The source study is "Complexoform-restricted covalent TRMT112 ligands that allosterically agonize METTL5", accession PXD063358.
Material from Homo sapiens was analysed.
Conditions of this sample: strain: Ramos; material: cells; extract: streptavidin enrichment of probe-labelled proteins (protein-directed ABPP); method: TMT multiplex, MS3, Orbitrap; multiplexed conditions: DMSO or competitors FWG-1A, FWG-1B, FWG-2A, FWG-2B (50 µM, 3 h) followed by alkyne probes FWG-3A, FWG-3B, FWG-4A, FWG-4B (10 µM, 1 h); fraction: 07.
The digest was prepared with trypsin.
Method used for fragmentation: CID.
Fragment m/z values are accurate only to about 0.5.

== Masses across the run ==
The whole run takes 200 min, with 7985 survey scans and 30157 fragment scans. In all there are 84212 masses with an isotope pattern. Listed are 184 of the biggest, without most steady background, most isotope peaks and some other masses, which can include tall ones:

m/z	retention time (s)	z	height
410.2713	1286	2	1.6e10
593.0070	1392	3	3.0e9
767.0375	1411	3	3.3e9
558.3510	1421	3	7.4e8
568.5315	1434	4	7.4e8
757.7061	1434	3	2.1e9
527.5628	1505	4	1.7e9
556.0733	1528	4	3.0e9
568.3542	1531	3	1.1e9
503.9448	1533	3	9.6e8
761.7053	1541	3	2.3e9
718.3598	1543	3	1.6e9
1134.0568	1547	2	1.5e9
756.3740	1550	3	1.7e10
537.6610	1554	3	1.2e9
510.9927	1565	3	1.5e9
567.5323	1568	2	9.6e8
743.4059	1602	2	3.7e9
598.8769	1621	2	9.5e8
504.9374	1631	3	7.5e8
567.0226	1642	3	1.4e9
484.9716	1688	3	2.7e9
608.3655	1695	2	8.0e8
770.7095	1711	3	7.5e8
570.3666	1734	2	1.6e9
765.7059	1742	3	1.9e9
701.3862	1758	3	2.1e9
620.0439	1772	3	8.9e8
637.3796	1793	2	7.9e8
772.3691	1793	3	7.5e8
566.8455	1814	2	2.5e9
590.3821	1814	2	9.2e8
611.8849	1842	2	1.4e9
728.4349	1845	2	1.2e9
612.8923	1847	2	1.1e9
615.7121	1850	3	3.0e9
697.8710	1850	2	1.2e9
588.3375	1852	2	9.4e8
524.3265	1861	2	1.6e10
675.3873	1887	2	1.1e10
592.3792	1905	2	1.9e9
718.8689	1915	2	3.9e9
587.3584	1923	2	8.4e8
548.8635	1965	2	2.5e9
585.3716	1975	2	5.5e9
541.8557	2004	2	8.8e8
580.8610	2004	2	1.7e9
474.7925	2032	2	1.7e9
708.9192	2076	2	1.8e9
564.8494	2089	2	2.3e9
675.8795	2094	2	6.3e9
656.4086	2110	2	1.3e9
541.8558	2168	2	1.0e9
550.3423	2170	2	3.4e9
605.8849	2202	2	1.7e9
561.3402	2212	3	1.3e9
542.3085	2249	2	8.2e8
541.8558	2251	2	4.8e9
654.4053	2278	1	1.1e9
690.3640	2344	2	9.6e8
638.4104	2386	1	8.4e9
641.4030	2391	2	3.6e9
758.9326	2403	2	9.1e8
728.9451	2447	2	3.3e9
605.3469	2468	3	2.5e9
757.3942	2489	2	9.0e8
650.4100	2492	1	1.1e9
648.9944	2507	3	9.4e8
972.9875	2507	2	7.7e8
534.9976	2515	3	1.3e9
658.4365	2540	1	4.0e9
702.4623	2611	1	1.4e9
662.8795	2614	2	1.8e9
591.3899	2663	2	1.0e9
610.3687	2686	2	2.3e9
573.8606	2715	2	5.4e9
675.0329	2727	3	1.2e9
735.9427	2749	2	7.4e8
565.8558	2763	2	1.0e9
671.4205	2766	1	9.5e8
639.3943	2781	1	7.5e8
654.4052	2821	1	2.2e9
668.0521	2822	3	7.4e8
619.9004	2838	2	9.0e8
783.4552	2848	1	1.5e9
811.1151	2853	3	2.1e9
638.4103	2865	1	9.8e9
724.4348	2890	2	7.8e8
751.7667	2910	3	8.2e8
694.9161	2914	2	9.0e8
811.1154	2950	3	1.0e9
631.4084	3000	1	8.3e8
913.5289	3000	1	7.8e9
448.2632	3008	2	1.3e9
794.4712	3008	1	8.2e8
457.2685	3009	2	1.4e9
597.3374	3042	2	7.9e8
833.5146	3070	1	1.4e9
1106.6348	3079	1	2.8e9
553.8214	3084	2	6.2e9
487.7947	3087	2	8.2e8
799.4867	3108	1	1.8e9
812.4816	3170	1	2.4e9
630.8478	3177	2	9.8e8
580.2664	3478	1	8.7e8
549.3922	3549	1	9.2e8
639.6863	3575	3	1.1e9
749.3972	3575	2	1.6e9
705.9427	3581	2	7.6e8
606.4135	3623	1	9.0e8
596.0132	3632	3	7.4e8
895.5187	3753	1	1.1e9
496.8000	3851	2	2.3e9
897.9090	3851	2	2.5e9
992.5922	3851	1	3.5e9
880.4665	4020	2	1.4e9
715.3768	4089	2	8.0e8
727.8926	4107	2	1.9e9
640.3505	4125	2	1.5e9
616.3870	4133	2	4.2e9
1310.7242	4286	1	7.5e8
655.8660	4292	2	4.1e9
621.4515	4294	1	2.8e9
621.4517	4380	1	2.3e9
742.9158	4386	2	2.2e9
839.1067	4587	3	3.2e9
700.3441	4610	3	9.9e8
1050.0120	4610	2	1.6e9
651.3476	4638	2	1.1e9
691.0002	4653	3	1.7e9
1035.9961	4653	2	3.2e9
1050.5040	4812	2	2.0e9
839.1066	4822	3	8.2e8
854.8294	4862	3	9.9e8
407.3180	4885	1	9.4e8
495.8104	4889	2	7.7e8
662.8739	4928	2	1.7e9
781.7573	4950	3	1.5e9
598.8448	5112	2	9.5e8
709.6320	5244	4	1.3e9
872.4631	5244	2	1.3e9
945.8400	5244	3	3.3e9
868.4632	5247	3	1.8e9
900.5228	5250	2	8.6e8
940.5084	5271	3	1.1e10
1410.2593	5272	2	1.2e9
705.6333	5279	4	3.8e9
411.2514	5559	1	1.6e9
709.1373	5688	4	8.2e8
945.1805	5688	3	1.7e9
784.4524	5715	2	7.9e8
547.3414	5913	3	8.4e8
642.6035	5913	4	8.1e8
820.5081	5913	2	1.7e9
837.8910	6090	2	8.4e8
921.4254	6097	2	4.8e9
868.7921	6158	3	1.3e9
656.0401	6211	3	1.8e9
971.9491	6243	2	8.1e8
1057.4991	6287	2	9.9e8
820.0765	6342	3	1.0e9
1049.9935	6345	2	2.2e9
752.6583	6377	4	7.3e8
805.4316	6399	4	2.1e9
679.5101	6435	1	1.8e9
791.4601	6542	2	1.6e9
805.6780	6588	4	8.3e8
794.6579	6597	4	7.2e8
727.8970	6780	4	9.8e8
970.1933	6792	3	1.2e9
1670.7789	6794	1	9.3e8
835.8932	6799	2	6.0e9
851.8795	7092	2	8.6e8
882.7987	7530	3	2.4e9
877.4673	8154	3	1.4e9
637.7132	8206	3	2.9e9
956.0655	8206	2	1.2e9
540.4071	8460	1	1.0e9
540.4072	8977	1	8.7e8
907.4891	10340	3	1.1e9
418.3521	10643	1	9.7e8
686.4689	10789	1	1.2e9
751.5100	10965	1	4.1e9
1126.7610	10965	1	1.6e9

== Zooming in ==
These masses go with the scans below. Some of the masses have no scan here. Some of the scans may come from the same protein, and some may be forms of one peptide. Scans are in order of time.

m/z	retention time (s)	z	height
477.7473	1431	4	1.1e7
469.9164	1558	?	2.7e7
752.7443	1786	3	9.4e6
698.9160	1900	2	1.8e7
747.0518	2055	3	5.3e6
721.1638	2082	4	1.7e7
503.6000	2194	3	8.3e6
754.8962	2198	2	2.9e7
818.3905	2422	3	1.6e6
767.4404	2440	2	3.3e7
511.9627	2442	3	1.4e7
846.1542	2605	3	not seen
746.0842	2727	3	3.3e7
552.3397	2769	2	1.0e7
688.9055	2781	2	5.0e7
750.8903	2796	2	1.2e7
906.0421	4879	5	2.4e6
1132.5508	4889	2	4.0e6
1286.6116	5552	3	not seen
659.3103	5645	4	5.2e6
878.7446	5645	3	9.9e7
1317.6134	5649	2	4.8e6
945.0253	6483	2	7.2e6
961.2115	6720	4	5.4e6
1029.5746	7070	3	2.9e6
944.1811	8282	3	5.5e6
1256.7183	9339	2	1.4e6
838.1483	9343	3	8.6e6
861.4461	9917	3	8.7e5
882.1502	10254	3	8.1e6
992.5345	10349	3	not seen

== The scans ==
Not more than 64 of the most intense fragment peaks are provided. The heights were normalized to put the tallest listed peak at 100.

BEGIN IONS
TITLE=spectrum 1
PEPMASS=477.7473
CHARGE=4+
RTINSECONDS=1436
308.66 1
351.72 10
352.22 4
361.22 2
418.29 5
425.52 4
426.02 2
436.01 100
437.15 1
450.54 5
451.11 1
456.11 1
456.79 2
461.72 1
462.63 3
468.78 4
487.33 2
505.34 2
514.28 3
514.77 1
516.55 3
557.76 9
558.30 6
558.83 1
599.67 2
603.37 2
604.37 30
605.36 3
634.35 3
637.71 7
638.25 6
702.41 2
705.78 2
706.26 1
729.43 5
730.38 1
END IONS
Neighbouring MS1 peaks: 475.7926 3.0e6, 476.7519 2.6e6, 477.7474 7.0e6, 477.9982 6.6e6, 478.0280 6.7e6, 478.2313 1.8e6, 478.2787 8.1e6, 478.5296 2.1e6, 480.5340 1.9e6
Best hit: [TMTpro]-LSEC[Carbamidomethyl]SFRPEHVSR - 99%
From: Protein NLRC5 (NLRC5, Q86WI3)
Labelled peaks: y3 +VSR (361.22) | y8^2 (514.28) | y9^2 +S (557.76) | y10^2 +C[Carbamidomethyl] (637.71) | b1 +[TMTpro]-L (418.29) | b2 +S (505.34) | b3 +E (634.35)

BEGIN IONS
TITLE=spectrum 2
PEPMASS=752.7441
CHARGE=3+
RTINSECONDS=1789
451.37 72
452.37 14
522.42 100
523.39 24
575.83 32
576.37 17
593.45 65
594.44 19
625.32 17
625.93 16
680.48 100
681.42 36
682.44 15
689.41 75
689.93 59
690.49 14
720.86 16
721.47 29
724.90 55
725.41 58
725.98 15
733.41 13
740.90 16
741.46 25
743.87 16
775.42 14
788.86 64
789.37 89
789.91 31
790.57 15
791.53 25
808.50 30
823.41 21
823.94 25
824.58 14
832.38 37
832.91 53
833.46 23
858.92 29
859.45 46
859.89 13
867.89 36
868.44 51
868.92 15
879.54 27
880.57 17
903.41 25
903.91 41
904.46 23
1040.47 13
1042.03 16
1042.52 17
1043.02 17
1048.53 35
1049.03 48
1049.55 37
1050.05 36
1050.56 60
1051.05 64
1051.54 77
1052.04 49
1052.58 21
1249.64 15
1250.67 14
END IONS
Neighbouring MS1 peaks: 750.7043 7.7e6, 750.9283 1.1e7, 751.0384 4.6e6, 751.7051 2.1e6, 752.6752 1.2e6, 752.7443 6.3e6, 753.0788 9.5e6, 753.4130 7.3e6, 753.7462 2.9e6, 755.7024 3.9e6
Best hit: [TMTpro]-SRWETGEVQAQSAAK[TMTpro] - 99%
From: Lymphocyte-specific protein 1 (LSP1, P33241)
Labelled peaks: y1 +K[TMTpro] (451.37) | y2 +A (522.42) | y3 +A (593.45) | y4 +S (680.48) | y5 +Q (808.50) | y6 +A (879.54) | b7^2 (575.83) | b8 +V (1249.64) | b8^2 (625.32) | b9^2 +Q (689.41) | b10^2 +A (724.90) | b11^2 +Q (789.37) | b12^2 +S (832.91) | b13^2 +A (868.44) | b14^2 +A (903.91) | y5-NH3 (791.53) | b12-H2O^2 (823.41) | y1 iso1 (452.37) | y2 iso1 (523.39) | y3 iso1 (594.44) | y4 iso1 (681.42) | y6 iso1 (880.57) | b8 iso1 (1250.67)

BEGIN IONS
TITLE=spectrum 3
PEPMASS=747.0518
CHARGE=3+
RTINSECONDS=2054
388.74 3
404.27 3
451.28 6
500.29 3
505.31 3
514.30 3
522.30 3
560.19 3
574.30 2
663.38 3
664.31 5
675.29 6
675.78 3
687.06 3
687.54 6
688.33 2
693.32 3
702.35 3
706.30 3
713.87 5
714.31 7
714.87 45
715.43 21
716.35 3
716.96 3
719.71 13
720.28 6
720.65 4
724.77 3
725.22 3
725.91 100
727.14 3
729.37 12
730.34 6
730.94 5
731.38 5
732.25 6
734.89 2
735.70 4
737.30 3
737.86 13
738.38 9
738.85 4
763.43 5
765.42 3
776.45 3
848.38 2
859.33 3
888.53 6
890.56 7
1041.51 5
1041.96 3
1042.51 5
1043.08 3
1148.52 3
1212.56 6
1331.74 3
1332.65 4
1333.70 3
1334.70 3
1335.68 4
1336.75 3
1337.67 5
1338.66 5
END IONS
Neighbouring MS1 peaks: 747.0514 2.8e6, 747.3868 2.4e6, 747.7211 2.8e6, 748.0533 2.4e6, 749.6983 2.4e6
Best hit: [TMTpro]-VAVTGGTHGNEM[Oxidation]SGVYLAR - 99%
From: N-acyl-aromatic-L-amino acid amidohydrolase (carboxylate-forming) (ACY3, Q96HD9)
Labelled peaks: y4 (522.30) | y7 +SGV (765.42) | y9 +EM[Oxidation] (1041.51) | y11 +GN (1212.56) | y13^2 +TH (725.91) | b1 +[TMTpro]-V (404.27) | b3 +AV (574.30) | b7 (890.56) | b11^2 (664.31) | b12^2 +M[Oxidation] (737.86) | b5-NH3 (715.43) | b5-NH3 iso1 (716.35)

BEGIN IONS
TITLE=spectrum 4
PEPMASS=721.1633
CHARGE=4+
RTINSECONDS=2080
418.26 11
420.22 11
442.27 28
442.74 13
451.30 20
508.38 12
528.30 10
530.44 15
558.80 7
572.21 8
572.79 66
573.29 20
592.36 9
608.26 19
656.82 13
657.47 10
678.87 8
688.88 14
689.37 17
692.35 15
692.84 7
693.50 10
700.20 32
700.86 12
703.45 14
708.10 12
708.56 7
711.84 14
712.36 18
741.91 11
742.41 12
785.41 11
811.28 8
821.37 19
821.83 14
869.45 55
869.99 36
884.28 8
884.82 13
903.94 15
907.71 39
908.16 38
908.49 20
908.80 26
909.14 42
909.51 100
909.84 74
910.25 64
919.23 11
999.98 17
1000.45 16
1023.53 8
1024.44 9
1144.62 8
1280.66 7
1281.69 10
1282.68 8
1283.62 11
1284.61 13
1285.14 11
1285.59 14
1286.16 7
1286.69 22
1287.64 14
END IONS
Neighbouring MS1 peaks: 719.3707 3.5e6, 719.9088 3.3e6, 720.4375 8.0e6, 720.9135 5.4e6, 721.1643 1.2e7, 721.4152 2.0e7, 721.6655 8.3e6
Best hit: [TMTpro]-DK[TMTpro]YEPAAVSEQGDK[TMTpro]K[TMTpro] - 99%
From: Sodium/potassium-transporting ATPase subunit alpha-1 (ATP1A1, P05023)
Labelled peaks: y1 +K[TMTpro] (451.30) | y2^2 +K[TMTpro] (442.27) | y4^2 +GD (528.30) | y5^2 +Q (592.36) | y7^2 +SE (700.20) | y11^2 (869.45) | b1 +[TMTpro]-D (420.22) | b3^2 +K[TMTpro]Y (508.38) | b4 +E (1144.62) | b4^2 (572.79) | b7^2 +PAA (692.35) | b8^2 +V (742.41) | b13^2 (999.98) | b14^3 +K[TMTpro] (811.28) | b6^2 or y6^2 (656.82) | y9^2 or b9^2 (785.41)

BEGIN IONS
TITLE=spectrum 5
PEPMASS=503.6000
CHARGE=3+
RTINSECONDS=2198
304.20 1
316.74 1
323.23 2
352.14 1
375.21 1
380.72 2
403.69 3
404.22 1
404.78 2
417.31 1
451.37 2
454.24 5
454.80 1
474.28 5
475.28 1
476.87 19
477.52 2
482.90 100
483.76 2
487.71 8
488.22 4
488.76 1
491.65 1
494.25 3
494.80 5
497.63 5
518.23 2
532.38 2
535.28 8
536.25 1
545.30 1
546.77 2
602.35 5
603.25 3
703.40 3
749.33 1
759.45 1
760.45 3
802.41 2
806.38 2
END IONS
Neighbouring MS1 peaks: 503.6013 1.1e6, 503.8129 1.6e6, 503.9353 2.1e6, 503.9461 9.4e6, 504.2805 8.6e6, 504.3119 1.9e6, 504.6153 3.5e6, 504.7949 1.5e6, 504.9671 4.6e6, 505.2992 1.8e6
Best hit: [TMTpro]-MVPAGM[Oxidation]GAGLER - 99%
From: Heterogeneous nuclear ribonucleoprotein M (HNRNPM, P52272)
Labelled peaks: y4 (474.28) | y6 +GA (602.35) | y8^2 +GM[Oxidation] (403.69) | y10^2 +PA (487.71) | b2 +[TMTpro]-MV (535.28) | b4 +PA (703.40) | b5 +G (760.45) | b6^2 +M[Oxidation] (454.24) | b7^2 +G (482.90) | precursor-H2O^3 (497.63) | y4 iso1 (475.28) | b2 iso1 (536.25)

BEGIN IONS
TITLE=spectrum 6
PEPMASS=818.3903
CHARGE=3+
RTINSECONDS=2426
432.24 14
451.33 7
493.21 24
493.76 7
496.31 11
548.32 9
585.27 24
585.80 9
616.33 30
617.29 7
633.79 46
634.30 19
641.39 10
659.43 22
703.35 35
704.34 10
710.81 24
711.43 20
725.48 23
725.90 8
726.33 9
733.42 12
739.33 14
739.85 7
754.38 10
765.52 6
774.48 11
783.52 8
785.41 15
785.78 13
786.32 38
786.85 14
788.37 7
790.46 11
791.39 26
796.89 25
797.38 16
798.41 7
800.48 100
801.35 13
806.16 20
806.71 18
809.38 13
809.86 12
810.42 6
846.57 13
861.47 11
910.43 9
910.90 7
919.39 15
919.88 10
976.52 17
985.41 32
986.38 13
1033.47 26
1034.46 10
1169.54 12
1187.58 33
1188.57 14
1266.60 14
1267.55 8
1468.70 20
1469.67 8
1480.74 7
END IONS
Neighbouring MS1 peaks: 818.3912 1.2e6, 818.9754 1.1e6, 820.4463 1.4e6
Best hit: [TMTpro]-GWGQQDGPGPPSPGQSPSPC[Carbamidomethyl]R - 99%
From: Capping protein, Arp2/3 and myosin-I linker protein 2 (CARMIL2, Q6F5E8)
Labelled peaks: y3 +PC[Carbamidomethyl]R (432.24) | y5 +PS (616.33) | y6 +S (703.35) | y9 +PGQ (985.41) | y9^2 (493.21) | y11 +PS (1169.54) | y11^2 (585.27) | y12 +P (1266.60) | y12^2 (633.79) | y14^2 +PG (710.81) | y15^2 +G (739.33) | y16^2 +D (796.89) | b2 +[TMTpro]-GW (548.32) | b4 +GQ (733.42) | b5 +Q (861.47) | b6 +D (976.52) | b7 +G (1033.47) | b9 +PG (1187.58) | b12 +PPS (1468.70) | b13^2 +P (783.52) | b16^2 +GQS (919.39) | b12-H2O^2 (725.90) | b13-H2O^2 (774.48) | b16-H2O^2 (910.43) | y5 iso1 (617.29) | y6 iso1 (704.34) | y9 iso1 (986.38) | b7 iso1 (1034.46) | b9 iso1 (1188.57) | y12 iso1 (1267.55) | b12 iso1 (1469.67)

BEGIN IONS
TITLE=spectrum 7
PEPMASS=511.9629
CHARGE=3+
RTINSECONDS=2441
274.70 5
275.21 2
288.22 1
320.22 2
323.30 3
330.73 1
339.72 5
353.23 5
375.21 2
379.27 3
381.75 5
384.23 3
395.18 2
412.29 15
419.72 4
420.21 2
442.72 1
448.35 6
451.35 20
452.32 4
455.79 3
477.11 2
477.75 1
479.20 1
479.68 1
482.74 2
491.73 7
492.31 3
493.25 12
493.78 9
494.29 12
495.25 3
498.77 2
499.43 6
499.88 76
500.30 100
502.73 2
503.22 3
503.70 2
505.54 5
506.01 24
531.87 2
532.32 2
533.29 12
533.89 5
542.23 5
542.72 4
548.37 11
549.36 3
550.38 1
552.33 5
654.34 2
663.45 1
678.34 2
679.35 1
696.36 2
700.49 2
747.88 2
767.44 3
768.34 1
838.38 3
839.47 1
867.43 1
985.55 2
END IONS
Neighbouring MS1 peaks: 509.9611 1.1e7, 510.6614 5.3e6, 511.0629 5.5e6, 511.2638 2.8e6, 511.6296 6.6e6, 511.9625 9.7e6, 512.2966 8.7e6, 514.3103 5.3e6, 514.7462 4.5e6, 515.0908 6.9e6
Best hit: [TMTpro]-AYDIAGSTK[TMTpro] - 90%
From: DNA topoisomerase 2-alpha (TOP2A, P11388)
Labelled peaks: y1 +K[TMTpro] (451.35) | y2 +T (552.33) | y4 +GS (696.36) | b3 +[TMTpro]-AYD (654.34) | b5 +IA (838.38) | b5^2 (419.72) | b6^2 +G (448.35) | b7^2 +S (491.73) | b8-H2O^2 (533.29) | precursor-H2O^3 (506.01) | y1 iso1 (452.32) | b5 iso1 (839.47)

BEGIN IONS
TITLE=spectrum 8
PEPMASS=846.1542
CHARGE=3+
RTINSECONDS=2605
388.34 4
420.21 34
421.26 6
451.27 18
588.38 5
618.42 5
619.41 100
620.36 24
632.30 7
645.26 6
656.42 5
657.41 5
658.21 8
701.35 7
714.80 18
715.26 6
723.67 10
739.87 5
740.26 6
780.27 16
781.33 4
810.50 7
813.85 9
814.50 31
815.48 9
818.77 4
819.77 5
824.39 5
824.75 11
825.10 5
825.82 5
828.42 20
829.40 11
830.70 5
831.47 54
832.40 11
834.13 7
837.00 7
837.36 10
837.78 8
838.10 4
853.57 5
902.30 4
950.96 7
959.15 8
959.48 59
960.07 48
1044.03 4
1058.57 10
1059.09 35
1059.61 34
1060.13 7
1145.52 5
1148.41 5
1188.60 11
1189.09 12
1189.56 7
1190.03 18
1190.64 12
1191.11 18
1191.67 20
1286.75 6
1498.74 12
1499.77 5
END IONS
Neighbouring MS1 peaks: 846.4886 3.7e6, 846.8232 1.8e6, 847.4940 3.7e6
Best hit: [TMTpro]-DPALNSGVSQK[TMTpro]PDPAK[TMTpro] - 99%
From: DNA topoisomerase 2-alpha (TOP2A, P11388)
Labelled peaks: y1 +K[TMTpro] (451.27) | y3 +PA (619.41) | y5 +PD (831.47) | y8^2 +SQK[TMTpro] (739.87) | y15^2 (1059.09) | b1 +[TMTpro]-D (420.21) | b3 +PA (588.38) | b4 +L (701.35) | b8 (1058.57) | b9 +S (1145.52) | b11^2 +QK[TMTpro] (853.57) | b7 or b13^2 (959.48) | b1 iso1 (421.26) | y3 iso1 (620.36) | y5 iso1 (832.40)

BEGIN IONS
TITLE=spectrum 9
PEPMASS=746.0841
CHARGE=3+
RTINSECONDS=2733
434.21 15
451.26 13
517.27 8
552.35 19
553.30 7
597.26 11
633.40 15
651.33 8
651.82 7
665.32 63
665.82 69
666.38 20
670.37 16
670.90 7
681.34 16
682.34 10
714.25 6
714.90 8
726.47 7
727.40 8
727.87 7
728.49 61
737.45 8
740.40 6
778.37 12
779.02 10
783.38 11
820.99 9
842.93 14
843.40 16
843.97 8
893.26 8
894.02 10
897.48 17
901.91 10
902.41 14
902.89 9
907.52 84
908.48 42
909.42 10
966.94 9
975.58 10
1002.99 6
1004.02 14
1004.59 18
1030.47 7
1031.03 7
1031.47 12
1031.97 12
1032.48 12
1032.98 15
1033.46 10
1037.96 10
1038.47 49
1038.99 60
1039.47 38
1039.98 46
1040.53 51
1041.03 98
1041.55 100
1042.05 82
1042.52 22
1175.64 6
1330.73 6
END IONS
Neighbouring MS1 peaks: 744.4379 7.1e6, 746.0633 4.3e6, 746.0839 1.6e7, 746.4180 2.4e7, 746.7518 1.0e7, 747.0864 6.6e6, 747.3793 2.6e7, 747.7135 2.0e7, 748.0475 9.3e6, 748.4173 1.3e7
Best hit: [TMTpro]-EYWNK[TMTpro]PEETK[TMTpro] - 99%
From: Malonate--CoA ligase ACSF3, mitochondrial (ACSF3, Q4G176)
Labelled peaks: y1 +K[TMTpro] (451.26) | y2 +T (552.35) | y3 +E (681.34) | y5 +PE (907.52) | y6^2 +K[TMTpro] (670.37) | y7^2 +N (727.40) | y9^2 +YW (902.41) | b1 +[TMTpro]-E (434.21) | b2 +Y (597.26) | b3 +W (783.38) | b4 +N (897.48) | b5^2 +K[TMTpro] (665.82) | b7^2 +PE (778.37) | b8^2 +E (843.40) | precursor-H2O^3 (740.40) | y2 iso1 (553.30) | y5 iso1 (908.48)

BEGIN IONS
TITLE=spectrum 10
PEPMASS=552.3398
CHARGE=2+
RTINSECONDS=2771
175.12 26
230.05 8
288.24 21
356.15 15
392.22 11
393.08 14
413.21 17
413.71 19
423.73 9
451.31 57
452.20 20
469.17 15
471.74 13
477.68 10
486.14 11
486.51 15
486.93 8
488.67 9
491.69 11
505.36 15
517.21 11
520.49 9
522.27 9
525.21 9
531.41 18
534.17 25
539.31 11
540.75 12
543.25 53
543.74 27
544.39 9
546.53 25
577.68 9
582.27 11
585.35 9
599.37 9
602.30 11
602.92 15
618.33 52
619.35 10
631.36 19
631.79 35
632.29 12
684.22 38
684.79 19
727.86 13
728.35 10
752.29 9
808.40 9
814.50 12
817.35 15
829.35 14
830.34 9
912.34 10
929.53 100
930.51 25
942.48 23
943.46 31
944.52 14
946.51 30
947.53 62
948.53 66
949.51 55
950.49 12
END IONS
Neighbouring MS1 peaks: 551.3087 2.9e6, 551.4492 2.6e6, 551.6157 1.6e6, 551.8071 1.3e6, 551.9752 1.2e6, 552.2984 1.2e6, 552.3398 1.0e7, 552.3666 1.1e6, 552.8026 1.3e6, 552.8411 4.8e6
Best hit: [TMTpro]-SLLPVDR - 95%
From: AP-4 complex subunit epsilon-1 (AP4E1, Q9UPM8)
Labelled peaks: y1 +R (175.12) | y4 +PVD (486.14) | y5 +L (599.37) | b1 +[TMTpro]-S (392.22) | b2 +L (505.36) | b3 +L (618.33) | b5 +PV (814.50) | b6 +D (929.53) | precursor-H2O^2 (543.25) | b3 iso1 (619.35) | b6 iso1 (930.51)

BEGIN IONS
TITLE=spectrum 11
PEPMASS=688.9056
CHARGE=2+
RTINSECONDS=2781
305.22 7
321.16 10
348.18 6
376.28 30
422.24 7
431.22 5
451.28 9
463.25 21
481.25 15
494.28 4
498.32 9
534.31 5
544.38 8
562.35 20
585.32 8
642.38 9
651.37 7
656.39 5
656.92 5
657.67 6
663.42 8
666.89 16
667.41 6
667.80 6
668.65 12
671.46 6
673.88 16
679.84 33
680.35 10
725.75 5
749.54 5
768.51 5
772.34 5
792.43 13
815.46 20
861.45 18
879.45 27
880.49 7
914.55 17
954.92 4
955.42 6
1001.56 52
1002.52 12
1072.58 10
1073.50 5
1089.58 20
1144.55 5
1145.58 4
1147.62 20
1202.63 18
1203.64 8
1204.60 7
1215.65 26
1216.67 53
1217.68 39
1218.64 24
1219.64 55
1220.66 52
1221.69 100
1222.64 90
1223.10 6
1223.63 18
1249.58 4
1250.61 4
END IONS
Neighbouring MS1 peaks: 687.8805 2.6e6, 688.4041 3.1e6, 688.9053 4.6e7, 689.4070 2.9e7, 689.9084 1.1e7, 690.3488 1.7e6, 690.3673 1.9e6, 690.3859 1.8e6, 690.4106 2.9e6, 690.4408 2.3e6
Best hit: [TMTpro]-ASVETSPLLR - 99%
From: Diphosphomevalonate decarboxylase (MVD, P53602)
Labelled peaks: y4 (498.32) | y5 +S (585.32) | y7 +ET (815.46) | y8 +V (914.55) | y9 +S (1001.56) | b1 +[TMTpro]-A (376.28) | b2 +S (463.25) | b3 +V (562.35) | b5 +ET (792.43) | b6 +S (879.45) | b8 +PL (1089.58) | b9 +L (1202.63) | y4-NH3 (481.25) | b3-H2O (544.38) | b6-H2O (861.45) | a1 (348.18) | a3 (534.31) | a4 (663.42) | precursor-H2O^2 (679.84) | b6 iso1 (880.49) | y9 iso1 (1002.52) | b9 iso1 (1203.64)

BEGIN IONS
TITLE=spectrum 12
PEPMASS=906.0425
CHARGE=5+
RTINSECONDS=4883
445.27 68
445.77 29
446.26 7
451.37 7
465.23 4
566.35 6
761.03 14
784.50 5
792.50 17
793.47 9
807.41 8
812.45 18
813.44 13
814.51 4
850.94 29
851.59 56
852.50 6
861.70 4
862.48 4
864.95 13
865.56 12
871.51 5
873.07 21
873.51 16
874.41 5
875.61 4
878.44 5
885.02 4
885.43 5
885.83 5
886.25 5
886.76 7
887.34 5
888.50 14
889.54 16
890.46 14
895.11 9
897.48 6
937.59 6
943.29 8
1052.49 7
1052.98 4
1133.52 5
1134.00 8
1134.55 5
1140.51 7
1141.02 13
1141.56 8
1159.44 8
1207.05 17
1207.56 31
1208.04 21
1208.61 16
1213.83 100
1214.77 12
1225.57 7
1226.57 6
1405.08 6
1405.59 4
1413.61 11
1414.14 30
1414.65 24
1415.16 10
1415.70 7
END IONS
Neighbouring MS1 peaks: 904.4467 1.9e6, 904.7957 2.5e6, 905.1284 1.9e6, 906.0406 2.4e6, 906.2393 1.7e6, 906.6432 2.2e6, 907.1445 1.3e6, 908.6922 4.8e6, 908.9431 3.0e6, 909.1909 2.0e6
Best hit: [TMTpro]-AAEAAASAYYNPGNPHNVYM[Oxidation]PTSQPPPPPYYPPEDK[TMTpro] - 60%
From: WW domain-binding protein 2 (WBP2, Q969T9), if the peptide is right
Labelled peaks: y1 +K[TMTpro] (451.37) | y2 +D (566.35) | y4 +PE (792.50) | y5 +P (889.54) | y5^2 (445.27) | y6 +Y (1052.49) | y12^2 (850.94) | b19^2 (1133.52) | b20^2 +M[Oxidation] (1207.56) | b24^2 (1414.14) | y5-H2O (871.51) | y4 iso1 (793.47)

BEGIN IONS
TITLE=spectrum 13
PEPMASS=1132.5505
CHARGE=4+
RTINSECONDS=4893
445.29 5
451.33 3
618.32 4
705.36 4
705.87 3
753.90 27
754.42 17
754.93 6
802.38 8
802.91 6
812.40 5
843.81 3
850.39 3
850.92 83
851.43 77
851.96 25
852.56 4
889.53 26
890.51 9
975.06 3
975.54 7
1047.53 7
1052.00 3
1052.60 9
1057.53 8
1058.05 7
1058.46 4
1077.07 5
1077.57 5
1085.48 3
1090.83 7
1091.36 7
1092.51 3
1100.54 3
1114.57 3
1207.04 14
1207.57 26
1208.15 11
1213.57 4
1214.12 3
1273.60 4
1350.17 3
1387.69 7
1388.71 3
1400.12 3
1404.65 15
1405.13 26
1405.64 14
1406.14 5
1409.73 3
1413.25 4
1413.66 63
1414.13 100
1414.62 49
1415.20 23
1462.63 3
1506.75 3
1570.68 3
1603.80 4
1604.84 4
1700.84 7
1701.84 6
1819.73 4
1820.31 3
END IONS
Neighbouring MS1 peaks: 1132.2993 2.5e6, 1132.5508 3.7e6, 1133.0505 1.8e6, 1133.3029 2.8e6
Best hit: [TMTpro]-AAEAAASAYYNPGNPHNVYM[Oxidation]PTSQPPPPPYYPPEDK[TMTpro] picked at isotope +1 - 65% or [TMTpro]-AAEAAASAYYNPGNPHN[Deamidated]VYM[Oxidation]PTSQPPPPPYYPPEDK[TMTpro] - 5% or [TMTpro]-AAEAAASAYYNPGN[Deamidated]PHNVYM[Oxidation]PTSQPPPPPYYPPEDK[TMTpro] - 5% or [TMTpro]-AAEAAASAYYN[Deamidated]PGNPHNVYM[Oxidation]PTSQPPPPPYYPPEDK[TMTpro] - 5%
From: WW domain-binding protein 2 (WBP2, Q969T9), if the peptide is right
Labelled peaks (top candidate): y1 +K[TMTpro] (451.33) | y5 (889.53) | y5^2 (445.29) | y6 +Y (1052.60) | y9 +PPY (1409.73) | y9^2 (705.36) | y10 +P (1506.75) | y10^2 (753.90) | y11 +P (1603.80) | y11^2 (802.38) | y12 +P (1700.84) | y12^2 (850.92) | y16^2 (1057.53) | b10 (1273.60) | b18^2 (1052.00) | b20^2 +YM[Oxidation] (1207.04) | b24^2 (1414.13) | b31^2 (1819.73) | b24-H2O^2 (1404.65) | y5 iso1 (890.51) | y11 iso1 (1604.84) | y12 iso1 (1701.84)

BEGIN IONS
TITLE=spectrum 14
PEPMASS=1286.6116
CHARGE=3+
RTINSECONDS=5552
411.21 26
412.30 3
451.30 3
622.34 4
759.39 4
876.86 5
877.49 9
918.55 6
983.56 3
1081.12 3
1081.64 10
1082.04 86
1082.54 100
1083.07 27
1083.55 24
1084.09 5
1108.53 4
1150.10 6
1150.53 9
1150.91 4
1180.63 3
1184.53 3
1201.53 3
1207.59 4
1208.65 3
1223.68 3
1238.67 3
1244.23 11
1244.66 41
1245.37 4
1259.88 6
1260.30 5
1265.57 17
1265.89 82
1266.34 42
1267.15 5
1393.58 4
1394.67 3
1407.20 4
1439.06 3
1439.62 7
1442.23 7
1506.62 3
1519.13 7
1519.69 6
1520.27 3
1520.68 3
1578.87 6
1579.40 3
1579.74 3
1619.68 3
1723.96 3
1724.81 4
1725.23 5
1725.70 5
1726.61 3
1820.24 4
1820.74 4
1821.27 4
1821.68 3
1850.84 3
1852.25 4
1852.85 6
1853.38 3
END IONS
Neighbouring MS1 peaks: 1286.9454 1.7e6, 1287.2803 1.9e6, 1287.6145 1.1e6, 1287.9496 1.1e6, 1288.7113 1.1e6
Best hit: [TMTpro]-AFVHWYVGEGM[Oxidation]EEGEFSEAREDM[Oxidation]AALEK[TMTpro] - 90%
From: Tubulin alpha-1B chain (TUBA1B, P68363) (or a close relative)
Labelled peaks: y1 +K[TMTpro] (451.30) | b3 +[TMTpro]-AFV (622.34) | b4 +H (759.39) | b6 +WY (1108.53) | b7 +V (1207.59) | b9 +GE (1393.58) | b19^2 (1238.67) | b9 iso1 (1394.67)

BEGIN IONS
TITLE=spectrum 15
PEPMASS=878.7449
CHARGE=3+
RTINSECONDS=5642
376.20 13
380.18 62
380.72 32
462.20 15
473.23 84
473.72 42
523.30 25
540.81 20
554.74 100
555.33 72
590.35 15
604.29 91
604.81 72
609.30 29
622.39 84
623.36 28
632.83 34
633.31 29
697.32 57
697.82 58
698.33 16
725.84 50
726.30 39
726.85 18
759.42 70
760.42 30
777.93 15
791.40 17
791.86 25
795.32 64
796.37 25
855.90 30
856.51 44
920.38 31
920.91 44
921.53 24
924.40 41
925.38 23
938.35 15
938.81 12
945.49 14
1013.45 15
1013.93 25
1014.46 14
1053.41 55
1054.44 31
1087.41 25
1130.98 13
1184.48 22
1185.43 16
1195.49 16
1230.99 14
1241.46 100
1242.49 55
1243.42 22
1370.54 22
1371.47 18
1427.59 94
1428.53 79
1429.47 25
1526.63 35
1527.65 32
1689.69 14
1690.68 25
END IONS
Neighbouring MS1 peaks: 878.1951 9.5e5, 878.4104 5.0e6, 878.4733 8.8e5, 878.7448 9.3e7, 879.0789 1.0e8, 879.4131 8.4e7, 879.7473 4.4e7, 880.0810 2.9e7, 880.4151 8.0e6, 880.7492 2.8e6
Best hit: [TMTpro]-AFVHWYVGEGMEEGEFSEAR - 99%
From: Tubulin alpha-1B chain (TUBA1B, P68363) (or a close relative)
Labelled peaks: y4 (462.20) | y5 +F (609.30) | y7 +GE (795.32) | y8 +E (924.40) | y9 +E (1053.41) | y10 +M (1184.48) | y11 +G (1241.46) | y12 +E (1370.54) | y13 +G (1427.59) | y14 +V (1526.63) | y15 +Y (1689.69) | y16^2 +W (938.35) | b1 +[TMTpro]-A (376.20) | b2 +F (523.30) | b3 +V (622.39) | b4 +H (759.42) | b4^2 (380.18) | b5 +W (945.49) | b5^2 (473.23) | b6^2 +Y (554.74) | b7^2 +V (604.81) | b8^2 +G (632.83) | b9^2 +E (697.82) | b10^2 +G (725.84) | b11^2 +M (791.86) | b12^2 +E (855.90) | b13^2 +E (920.91) | b15^2 +GE (1013.93) | b16^2 +F (1087.41) | b17^2 +S (1130.98) | b18^2 +E (1195.49) | b19^2 +A (1230.99) | b3 iso1 (623.36) | b4 iso1 (760.42) | y7 iso1 (796.37) | y8 iso1 (925.38) | y9 iso1 (1054.44) | y10 iso1 (1185.43) | y11 iso1 (1242.49) | y12 iso1 (1371.47) | y13 iso1 (1428.53) | y14 iso1 (1527.65)

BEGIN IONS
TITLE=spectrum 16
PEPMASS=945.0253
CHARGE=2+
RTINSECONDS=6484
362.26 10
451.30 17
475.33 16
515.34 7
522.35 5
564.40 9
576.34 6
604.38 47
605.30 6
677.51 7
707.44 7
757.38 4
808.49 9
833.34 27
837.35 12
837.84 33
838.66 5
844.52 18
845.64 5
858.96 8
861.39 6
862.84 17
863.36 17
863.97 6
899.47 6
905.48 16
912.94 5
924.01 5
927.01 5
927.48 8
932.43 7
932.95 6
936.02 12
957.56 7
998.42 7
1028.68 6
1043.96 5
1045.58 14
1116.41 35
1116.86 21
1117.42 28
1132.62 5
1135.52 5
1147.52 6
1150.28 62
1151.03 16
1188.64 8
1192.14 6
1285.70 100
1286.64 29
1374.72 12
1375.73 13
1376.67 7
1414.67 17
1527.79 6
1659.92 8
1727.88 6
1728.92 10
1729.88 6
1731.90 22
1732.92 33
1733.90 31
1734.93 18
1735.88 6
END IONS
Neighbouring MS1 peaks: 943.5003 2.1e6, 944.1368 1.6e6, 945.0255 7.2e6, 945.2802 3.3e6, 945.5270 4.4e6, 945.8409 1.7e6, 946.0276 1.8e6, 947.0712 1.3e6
Best hit: [TMTpro]-GLEPC[Carbamidomethyl]AISIEVLGAR - 99%
From: 1-phosphatidylinositol 4,5-bisphosphate phosphodiesterase gamma-1 (PLCG1, P19174)
Labelled peaks: y5 (515.34) | y7 +IE (757.38) | y8 +S (844.52) | y9 +I (957.56) | y10 +A (1028.68) | y11 +C[Carbamidomethyl] (1188.64) | y12 +P (1285.70) | y13 +E (1414.67) | y14 +L (1527.79) | b1 +[TMTpro]-G (362.26) | b2 +L (475.33) | b3 +E (604.38) | b5 +PC[Carbamidomethyl] (861.39) | b6 +A (932.43) | b7 +I (1045.58) | b8 +S (1132.62) | b10 +IE (1374.72) | a3 (576.34) | a5 (833.34) | precursor-H2O^2 (936.02) | b3 iso1 (605.30) | y8 iso1 (845.64) | y12 iso1 (1286.64)

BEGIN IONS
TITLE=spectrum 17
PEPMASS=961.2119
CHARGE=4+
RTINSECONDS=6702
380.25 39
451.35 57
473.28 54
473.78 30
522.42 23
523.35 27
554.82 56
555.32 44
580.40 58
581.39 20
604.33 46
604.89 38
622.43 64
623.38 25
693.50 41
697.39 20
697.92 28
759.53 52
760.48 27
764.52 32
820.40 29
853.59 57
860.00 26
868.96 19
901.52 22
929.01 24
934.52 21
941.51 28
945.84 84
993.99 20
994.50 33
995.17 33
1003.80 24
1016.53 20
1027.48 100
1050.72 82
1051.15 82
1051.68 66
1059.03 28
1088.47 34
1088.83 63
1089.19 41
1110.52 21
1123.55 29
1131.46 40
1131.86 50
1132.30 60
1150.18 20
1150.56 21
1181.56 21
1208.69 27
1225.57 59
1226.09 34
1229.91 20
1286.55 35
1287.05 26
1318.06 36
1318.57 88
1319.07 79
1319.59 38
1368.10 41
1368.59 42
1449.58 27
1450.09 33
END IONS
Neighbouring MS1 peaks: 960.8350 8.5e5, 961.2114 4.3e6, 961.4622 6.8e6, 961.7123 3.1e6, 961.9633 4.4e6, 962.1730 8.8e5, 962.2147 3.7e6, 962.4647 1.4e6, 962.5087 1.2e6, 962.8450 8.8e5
Compared with scan 14, this peptide measures about 15.99 Da lighter. Shared peaks include scan 14's b3, b4 and y1.
Best hit: [TMTpro]-AFVHWYVGEGM[Oxidation]EEGEFSEAREDMAALEK[TMTpro] - 50% or [TMTpro]-AFVHWYVGEGMEEGEFSEAREDM[Oxidation]AALEK[TMTpro] - 35%
From: Tubulin alpha-1B chain (TUBA1B, P68363) (or a close relative)
Labelled peaks (top candidate): y1 +K[TMTpro] (451.35) | y2 +E (580.40) | y3 +L (693.50) | y4 +A (764.52) | y15^2 (993.99) | y21^2 (1318.57) | y22^2 +V (1368.10) | y23^2 +Y (1449.58) | b2 +[TMTpro]-AF (523.35) | b3 +V (622.43) | b4 +H (759.53) | b4^2 (380.25) | b5^2 +W (473.28) | b6^2 +Y (554.82) | b9^2 +VGE (697.39) | b25^3 (1050.72) | b26^3 +L (1088.47) | b27^3 +E (1131.46) | b7^2 or b3-H2O (604.33) | y2 iso1 (581.39) | b3 iso1 (623.38) | b4 iso1 (760.48)

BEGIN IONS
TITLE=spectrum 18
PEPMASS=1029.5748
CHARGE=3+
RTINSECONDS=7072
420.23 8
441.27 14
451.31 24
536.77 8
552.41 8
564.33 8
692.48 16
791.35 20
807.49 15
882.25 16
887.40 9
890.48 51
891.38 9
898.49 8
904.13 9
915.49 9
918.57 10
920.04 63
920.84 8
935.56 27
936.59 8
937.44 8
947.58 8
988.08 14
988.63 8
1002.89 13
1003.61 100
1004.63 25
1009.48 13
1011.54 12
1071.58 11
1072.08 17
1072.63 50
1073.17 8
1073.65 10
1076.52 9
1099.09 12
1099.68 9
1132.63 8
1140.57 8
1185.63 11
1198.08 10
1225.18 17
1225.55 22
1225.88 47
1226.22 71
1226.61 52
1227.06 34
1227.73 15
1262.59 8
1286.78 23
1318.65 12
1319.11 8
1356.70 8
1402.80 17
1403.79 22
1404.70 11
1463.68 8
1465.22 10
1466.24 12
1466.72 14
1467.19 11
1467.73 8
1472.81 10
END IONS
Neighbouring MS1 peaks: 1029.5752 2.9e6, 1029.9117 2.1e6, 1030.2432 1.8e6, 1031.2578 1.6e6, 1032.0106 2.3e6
Best hit: [TMTpro]-DEELVLPINSSLSVTLHQDQLK[TMTpro] - 99%
From: Diphosphomevalonate decarboxylase (MVD, P53602)
Labelled peaks: y1 +K[TMTpro] (451.31) | y2 +L (564.33) | y3 +Q (692.48) | y4 +D (807.49) | y5 +Q (935.56) | y6 +H (1072.63) | y6^2 (536.77) | y7 +L (1185.63) | y8 +T (1286.78) | y10 +SV (1472.81) | y17^2 (1099.09) | b1 +[TMTpro]-D (420.23) | b4 +EEL (791.35) | b5 +V (890.48) | b6 +L (1003.61) | b17^2 (1076.52) | b18^2 +Q (1140.57) | b19^2 +D (1198.08) | b21^2 +QL (1318.65) | y5-NH3 (918.57) | b5 iso1 (891.38) | y5 iso1 (936.59) | b6 iso1 (1004.63)

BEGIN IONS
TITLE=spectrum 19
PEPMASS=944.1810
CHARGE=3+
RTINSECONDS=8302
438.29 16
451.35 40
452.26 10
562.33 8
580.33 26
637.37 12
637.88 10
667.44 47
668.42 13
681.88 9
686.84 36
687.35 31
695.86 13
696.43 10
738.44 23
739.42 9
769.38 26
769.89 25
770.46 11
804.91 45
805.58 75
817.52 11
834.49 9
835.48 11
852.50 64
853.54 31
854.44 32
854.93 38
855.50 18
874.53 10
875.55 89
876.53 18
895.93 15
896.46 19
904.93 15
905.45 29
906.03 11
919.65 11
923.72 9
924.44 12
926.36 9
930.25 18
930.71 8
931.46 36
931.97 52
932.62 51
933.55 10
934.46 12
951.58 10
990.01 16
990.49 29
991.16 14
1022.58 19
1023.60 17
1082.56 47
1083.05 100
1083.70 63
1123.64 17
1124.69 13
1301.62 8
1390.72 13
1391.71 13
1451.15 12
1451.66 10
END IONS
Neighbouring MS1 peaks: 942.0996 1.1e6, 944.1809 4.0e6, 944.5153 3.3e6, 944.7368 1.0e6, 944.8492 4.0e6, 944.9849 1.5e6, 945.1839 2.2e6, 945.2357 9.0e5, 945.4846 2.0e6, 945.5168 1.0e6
Best hit: [TMTpro]-IQSALEEESVFAVTAVNASEK[TMTpro] - 99%
From: Nuclear pore complex protein Nup107 (NUP107, P57740)
Labelled peaks: y1 +K[TMTpro] (451.35) | y2 +E (580.33) | y3 +S (667.44) | y4 +A (738.44) | y5 +N (852.50) | y6 +V (951.58) | y7 +A (1022.58) | y8 +T (1123.64) | b5 (817.52) | b10 (1390.72) | b10^2 (695.86) | b11^2 +F (769.38) | b12^2 +A (804.91) | b13^2 +V (854.93) | b14^2 +T (904.93) | b16^2 +AV (990.01) | b18^2 +NA (1083.05) | y5-H2O (834.49) | y5-NH3 (835.48) | b10-H2O^2 (686.84) | b15-H2O^2 (931.46) | y2-H2O or y8^2 (562.33) | y1 iso1 (452.26) | y3 iso1 (668.42) | y4 iso1 (739.42) | y5 iso1 (853.54) | y8 iso1 (1124.69) | b10 iso1 (1391.71)

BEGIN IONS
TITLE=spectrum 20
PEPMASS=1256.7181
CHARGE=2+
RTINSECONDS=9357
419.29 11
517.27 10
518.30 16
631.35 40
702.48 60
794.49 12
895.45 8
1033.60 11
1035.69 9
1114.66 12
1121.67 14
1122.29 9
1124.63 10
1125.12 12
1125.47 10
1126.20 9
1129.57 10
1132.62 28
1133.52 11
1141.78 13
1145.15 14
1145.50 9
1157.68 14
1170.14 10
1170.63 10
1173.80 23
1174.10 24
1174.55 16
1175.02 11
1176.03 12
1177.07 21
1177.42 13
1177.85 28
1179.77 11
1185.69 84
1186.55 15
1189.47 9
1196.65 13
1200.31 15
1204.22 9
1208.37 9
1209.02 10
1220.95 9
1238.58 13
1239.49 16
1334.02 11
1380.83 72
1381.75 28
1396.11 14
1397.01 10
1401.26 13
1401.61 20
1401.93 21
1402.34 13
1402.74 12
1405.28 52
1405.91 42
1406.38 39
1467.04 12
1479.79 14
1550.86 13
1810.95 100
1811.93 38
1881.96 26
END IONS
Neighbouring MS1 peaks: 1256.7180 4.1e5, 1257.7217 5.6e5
Best hit: [TMTpro]-NVLAPYAVPSELVLVEEIPR - 90%
From: Malonate--CoA ligase ACSF3, mitochondrial (ACSF3, Q4G176)
Labelled peaks: y10 (1196.65) | y12 +PS (1380.83) | y13 +V (1479.79) | y14 +A (1550.86) | y16 +PY (1810.95) | y17 +A (1881.96) | b1 +[TMTpro]-N (419.29) | b2 +V (518.30) | b3 +L (631.35) | b4 +A (702.48) | b7 +PYA (1033.60) | b8 +V (1132.62) | b8-H2O (1114.66) | b8 iso1 (1133.52) | y12 iso1 (1381.75) | y16 iso1 (1811.93)

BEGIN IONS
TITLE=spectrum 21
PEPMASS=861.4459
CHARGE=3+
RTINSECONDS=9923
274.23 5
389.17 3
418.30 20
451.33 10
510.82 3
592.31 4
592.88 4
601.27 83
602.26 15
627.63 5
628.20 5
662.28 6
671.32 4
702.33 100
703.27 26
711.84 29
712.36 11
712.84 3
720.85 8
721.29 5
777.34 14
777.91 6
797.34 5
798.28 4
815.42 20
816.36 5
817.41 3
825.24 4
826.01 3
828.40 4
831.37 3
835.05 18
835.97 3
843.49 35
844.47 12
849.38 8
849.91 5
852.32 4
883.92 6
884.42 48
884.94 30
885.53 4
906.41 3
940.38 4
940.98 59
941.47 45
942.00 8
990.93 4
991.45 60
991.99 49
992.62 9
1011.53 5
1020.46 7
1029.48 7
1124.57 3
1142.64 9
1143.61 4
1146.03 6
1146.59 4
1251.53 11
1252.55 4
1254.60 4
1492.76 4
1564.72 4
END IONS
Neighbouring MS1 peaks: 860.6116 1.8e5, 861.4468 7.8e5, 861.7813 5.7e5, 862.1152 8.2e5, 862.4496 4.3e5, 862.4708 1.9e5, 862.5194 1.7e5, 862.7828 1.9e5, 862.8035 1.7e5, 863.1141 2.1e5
Best hit: [TMTpro]-IPDQDFYASVLDVLTPDDVR - 99%
From: Tubulin monoglutamylase TTLL4 (TTLL4, Q14679)
Labelled peaks: y2 +VR (274.23) | y3 +D (389.17) | y5 +PD (601.27) | y6 +T (702.33) | y7 +L (815.42) | y9 +DV (1029.48) | y10 +L (1142.64) | b1 +[TMTpro]-I (418.30) | b6 (1020.46) | b8 +YA (1254.60) | b10^2 +SV (720.85) | b11^2 +L (777.34) | b12^2 +D (835.05) | b13^2 +V (884.42) | b14^2 +L (940.98) | b15^2 +T (991.45) | y7-H2O (797.34) | y9-H2O (1011.53) | y10-H2O (1124.57) | b10-H2O^2 (711.84) | b18-H2O^2 (1146.03) | y5 iso1 (602.26) | y6 iso1 (703.27) | y7 iso1 (816.36) | y10 iso1 (1143.61)

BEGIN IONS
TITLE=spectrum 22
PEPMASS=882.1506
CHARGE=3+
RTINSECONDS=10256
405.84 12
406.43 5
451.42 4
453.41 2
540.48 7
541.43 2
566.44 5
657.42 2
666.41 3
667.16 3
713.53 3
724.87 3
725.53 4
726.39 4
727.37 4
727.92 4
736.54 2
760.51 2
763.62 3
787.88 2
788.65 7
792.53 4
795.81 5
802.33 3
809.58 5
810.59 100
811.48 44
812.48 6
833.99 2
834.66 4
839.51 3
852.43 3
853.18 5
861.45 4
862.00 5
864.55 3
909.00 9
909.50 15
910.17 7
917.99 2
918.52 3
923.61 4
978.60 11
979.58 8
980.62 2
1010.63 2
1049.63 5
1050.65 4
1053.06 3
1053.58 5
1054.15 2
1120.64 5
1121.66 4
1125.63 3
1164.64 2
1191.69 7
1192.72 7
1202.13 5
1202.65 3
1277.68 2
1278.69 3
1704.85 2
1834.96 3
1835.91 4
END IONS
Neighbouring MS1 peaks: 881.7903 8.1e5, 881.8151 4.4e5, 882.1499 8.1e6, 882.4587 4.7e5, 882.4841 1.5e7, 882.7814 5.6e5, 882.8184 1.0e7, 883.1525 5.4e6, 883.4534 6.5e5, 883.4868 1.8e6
Best hit: IEPLSPELVAAASAVADSLPFDK[TMTpro] - 99%
From: Small ribosomal subunit protein mS31 (MRPS31, Q92665)
Labelled peaks: y1 +K[TMTpro] (451.42) | y2 +D (566.44) | y3 +F (713.53) | y4 +P (810.59) | y4^2 (405.84) | y5 +L (923.61) | y6 +S (1010.63) | y7 +D (1125.63) | y14^2 (833.99) | y18^2 (1053.06) | b4 (453.41) | b5 +S (540.48) | b9 (978.60) | b10 +A (1049.63) | b11 +A (1120.64) | b12 +A (1191.69) | b16^2 (760.51) | b19 +DSL (1834.96) | b19^2 (917.99) | y4-H2O (792.53) | y9-H2O (1277.68) | b14-H2O^2 (666.41) | b19-H2O^2 (909.00) | b5 iso1 (541.43) | y4 iso1 (811.48) | b9 iso1 (979.58) | b10 iso1 (1050.65) | b11 iso1 (1121.66)

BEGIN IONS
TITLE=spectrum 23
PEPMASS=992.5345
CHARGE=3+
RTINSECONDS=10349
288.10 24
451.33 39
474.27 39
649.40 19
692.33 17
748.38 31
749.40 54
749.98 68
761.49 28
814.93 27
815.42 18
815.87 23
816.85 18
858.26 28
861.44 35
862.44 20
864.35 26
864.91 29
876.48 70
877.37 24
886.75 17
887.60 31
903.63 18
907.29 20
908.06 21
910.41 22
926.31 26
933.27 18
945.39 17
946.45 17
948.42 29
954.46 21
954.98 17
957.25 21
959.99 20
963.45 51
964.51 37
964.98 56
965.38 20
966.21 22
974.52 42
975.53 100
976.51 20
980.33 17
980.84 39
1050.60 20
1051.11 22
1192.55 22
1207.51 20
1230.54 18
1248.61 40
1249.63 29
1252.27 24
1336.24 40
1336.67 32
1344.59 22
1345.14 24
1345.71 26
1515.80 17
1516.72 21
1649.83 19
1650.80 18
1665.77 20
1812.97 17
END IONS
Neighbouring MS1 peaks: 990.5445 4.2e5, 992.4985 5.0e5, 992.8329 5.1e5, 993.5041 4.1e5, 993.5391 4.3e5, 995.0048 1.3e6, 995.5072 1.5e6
Best hit: [TMTpro]-MVNVLEPDITVIVGDLSDSEASVLR - 99%
From: Transmembrane protein with metallophosphoesterase domain (TMPPE, Q6ZT21)
Labelled peaks: y2 +LR (288.10) | y4 +SV (474.27) | y7 +SEA (761.49) | y8 +D (876.48) | y9 +S (963.45) | y12 +GDL (1248.61) | y17^2 (887.60) | b3 +[TMTpro]-MVN (649.40) | b4 +V (748.38) | b5 +L (861.44) | b11 (1515.80) | b12^2 +I (814.93) | b13^2 +V (864.91) | b17^2 (1050.60) | b23^2 (1345.14) | y9-NH3 (946.45) | y12-H2O (1230.54) | y18^2 or y9-H2O (945.39) | b5 iso1 (862.44) | y8 iso1 (877.37) | y9 iso1 (964.51) | y12 iso1 (1249.63)

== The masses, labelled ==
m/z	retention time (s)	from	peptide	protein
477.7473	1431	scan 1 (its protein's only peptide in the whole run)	[TMTpro]-LSEC[Carbamidomethyl]SFRPEHVSR	NLRC5 (rests on one peptide)
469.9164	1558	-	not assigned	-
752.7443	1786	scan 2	[TMTpro]-SRWETGEVQAQSAAK[TMTpro]	LSP1
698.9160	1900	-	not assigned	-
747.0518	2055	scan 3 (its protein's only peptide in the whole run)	[TMTpro]-VAVTGGTHGNEM[Oxidation]SGVYLAR	ACY3 (rests on one peptide)
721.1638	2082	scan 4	[TMTpro]-DK[TMTpro]YEPAAVSEQGDK[TMTpro]K[TMTpro]	ATP1A1
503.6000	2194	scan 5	[TMTpro]-MVPAGM[Oxidation]GAGLER	HNRNPM
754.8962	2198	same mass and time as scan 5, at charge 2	[TMTpro]-MVPAGM[Oxidation]GAGLER	HNRNPM
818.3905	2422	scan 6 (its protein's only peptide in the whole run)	[TMTpro]-GWGQQDGPGPPSPGQSPSPC[Carbamidomethyl]R	CARMIL2 (rests on one peptide)
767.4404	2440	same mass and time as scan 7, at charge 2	[TMTpro]-AYDIAGSTK[TMTpro]	TOP2A
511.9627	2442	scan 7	[TMTpro]-AYDIAGSTK[TMTpro]	TOP2A
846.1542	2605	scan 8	[TMTpro]-DPALNSGVSQK[TMTpro]PDPAK[TMTpro]	TOP2A
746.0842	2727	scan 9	[TMTpro]-EYWNK[TMTpro]PEETK[TMTpro]	ACSF3
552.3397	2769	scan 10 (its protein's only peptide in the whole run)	[TMTpro]-SLLPVDR	AP4E1 (rests on one peptide)
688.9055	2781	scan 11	[TMTpro]-ASVETSPLLR	MVD
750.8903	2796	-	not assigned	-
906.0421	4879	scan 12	[TMTpro]-AAEAAASAYYNPGNPHNVYM[Oxidation]PTSQPPPPPYYPPEDK[TMTpro] (uncertain)	WBP2, if the peptide is right
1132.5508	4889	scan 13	[TMTpro]-AAEAAASAYYNPGNPHNVYM[Oxidation]PTSQPPPPPYYPPEDK[TMTpro] picked at isotope +1 (uncertain)	WBP2, if the peptide is right
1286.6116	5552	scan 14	[TMTpro]-AFVHWYVGEGM[Oxidation]EEGEFSEAREDM[Oxidation]AALEK[TMTpro]	TUBA1B (or a close relative)
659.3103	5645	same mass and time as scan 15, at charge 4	[TMTpro]-AFVHWYVGEGMEEGEFSEAR	TUBA1B (or a close relative)
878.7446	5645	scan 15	[TMTpro]-AFVHWYVGEGMEEGEFSEAR	TUBA1B (or a close relative)
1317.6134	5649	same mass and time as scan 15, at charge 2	[TMTpro]-AFVHWYVGEGMEEGEFSEAR	TUBA1B (or a close relative)
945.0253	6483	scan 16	[TMTpro]-GLEPC[Carbamidomethyl]AISIEVLGAR	PLCG1
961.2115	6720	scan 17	[TMTpro]-AFVHWYVGEGM[Oxidation]EEGEFSEAREDMAALEK[TMTpro] (site uncertain)	TUBA1B (or a close relative)
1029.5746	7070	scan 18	[TMTpro]-DEELVLPINSSLSVTLHQDQLK[TMTpro]	MVD
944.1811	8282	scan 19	[TMTpro]-IQSALEEESVFAVTAVNASEK[TMTpro]	NUP107
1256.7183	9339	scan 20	[TMTpro]-NVLAPYAVPSELVLVEEIPR	ACSF3
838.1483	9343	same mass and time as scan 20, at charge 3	[TMTpro]-NVLAPYAVPSELVLVEEIPR	ACSF3
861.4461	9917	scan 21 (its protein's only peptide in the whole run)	[TMTpro]-IPDQDFYASVLDVLTPDDVR	TTLL4 (rests on one peptide)
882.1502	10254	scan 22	IEPLSPELVAAASAVADSLPFDK[TMTpro]	MRPS31
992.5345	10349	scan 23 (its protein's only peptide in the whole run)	[TMTpro]-MVNVLEPDITVIVGDLSDSEASVLR	TMPPE (rests on one peptide)

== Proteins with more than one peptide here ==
- Scans 7 and 8: 2 peptides of DNA topoisomerase 2-alpha (TOP2A, P11388). These scans cover residues 243-251 and 1444-1459 of its 1531 residues.
- Scans 9 and 20: 2 peptides of Malonate--CoA ligase ACSF3, mitochondrial (ACSF3, Q4G176). These scans cover residues 435-444 and 539-558 of its 576 residues.
- Scans 11 and 18: 2 peptides of Diphosphomevalonate decarboxylase (MVD, P53602). These scans cover residues 28-49 and 217-226 of its 400 residues.
- Scans 14, 15 and 17: 2 peptides of Tubulin alpha-1B chain (TUBA1B, P68363). These scans cover residues 403-430 of its 451 residues. Each could also come from a close relative.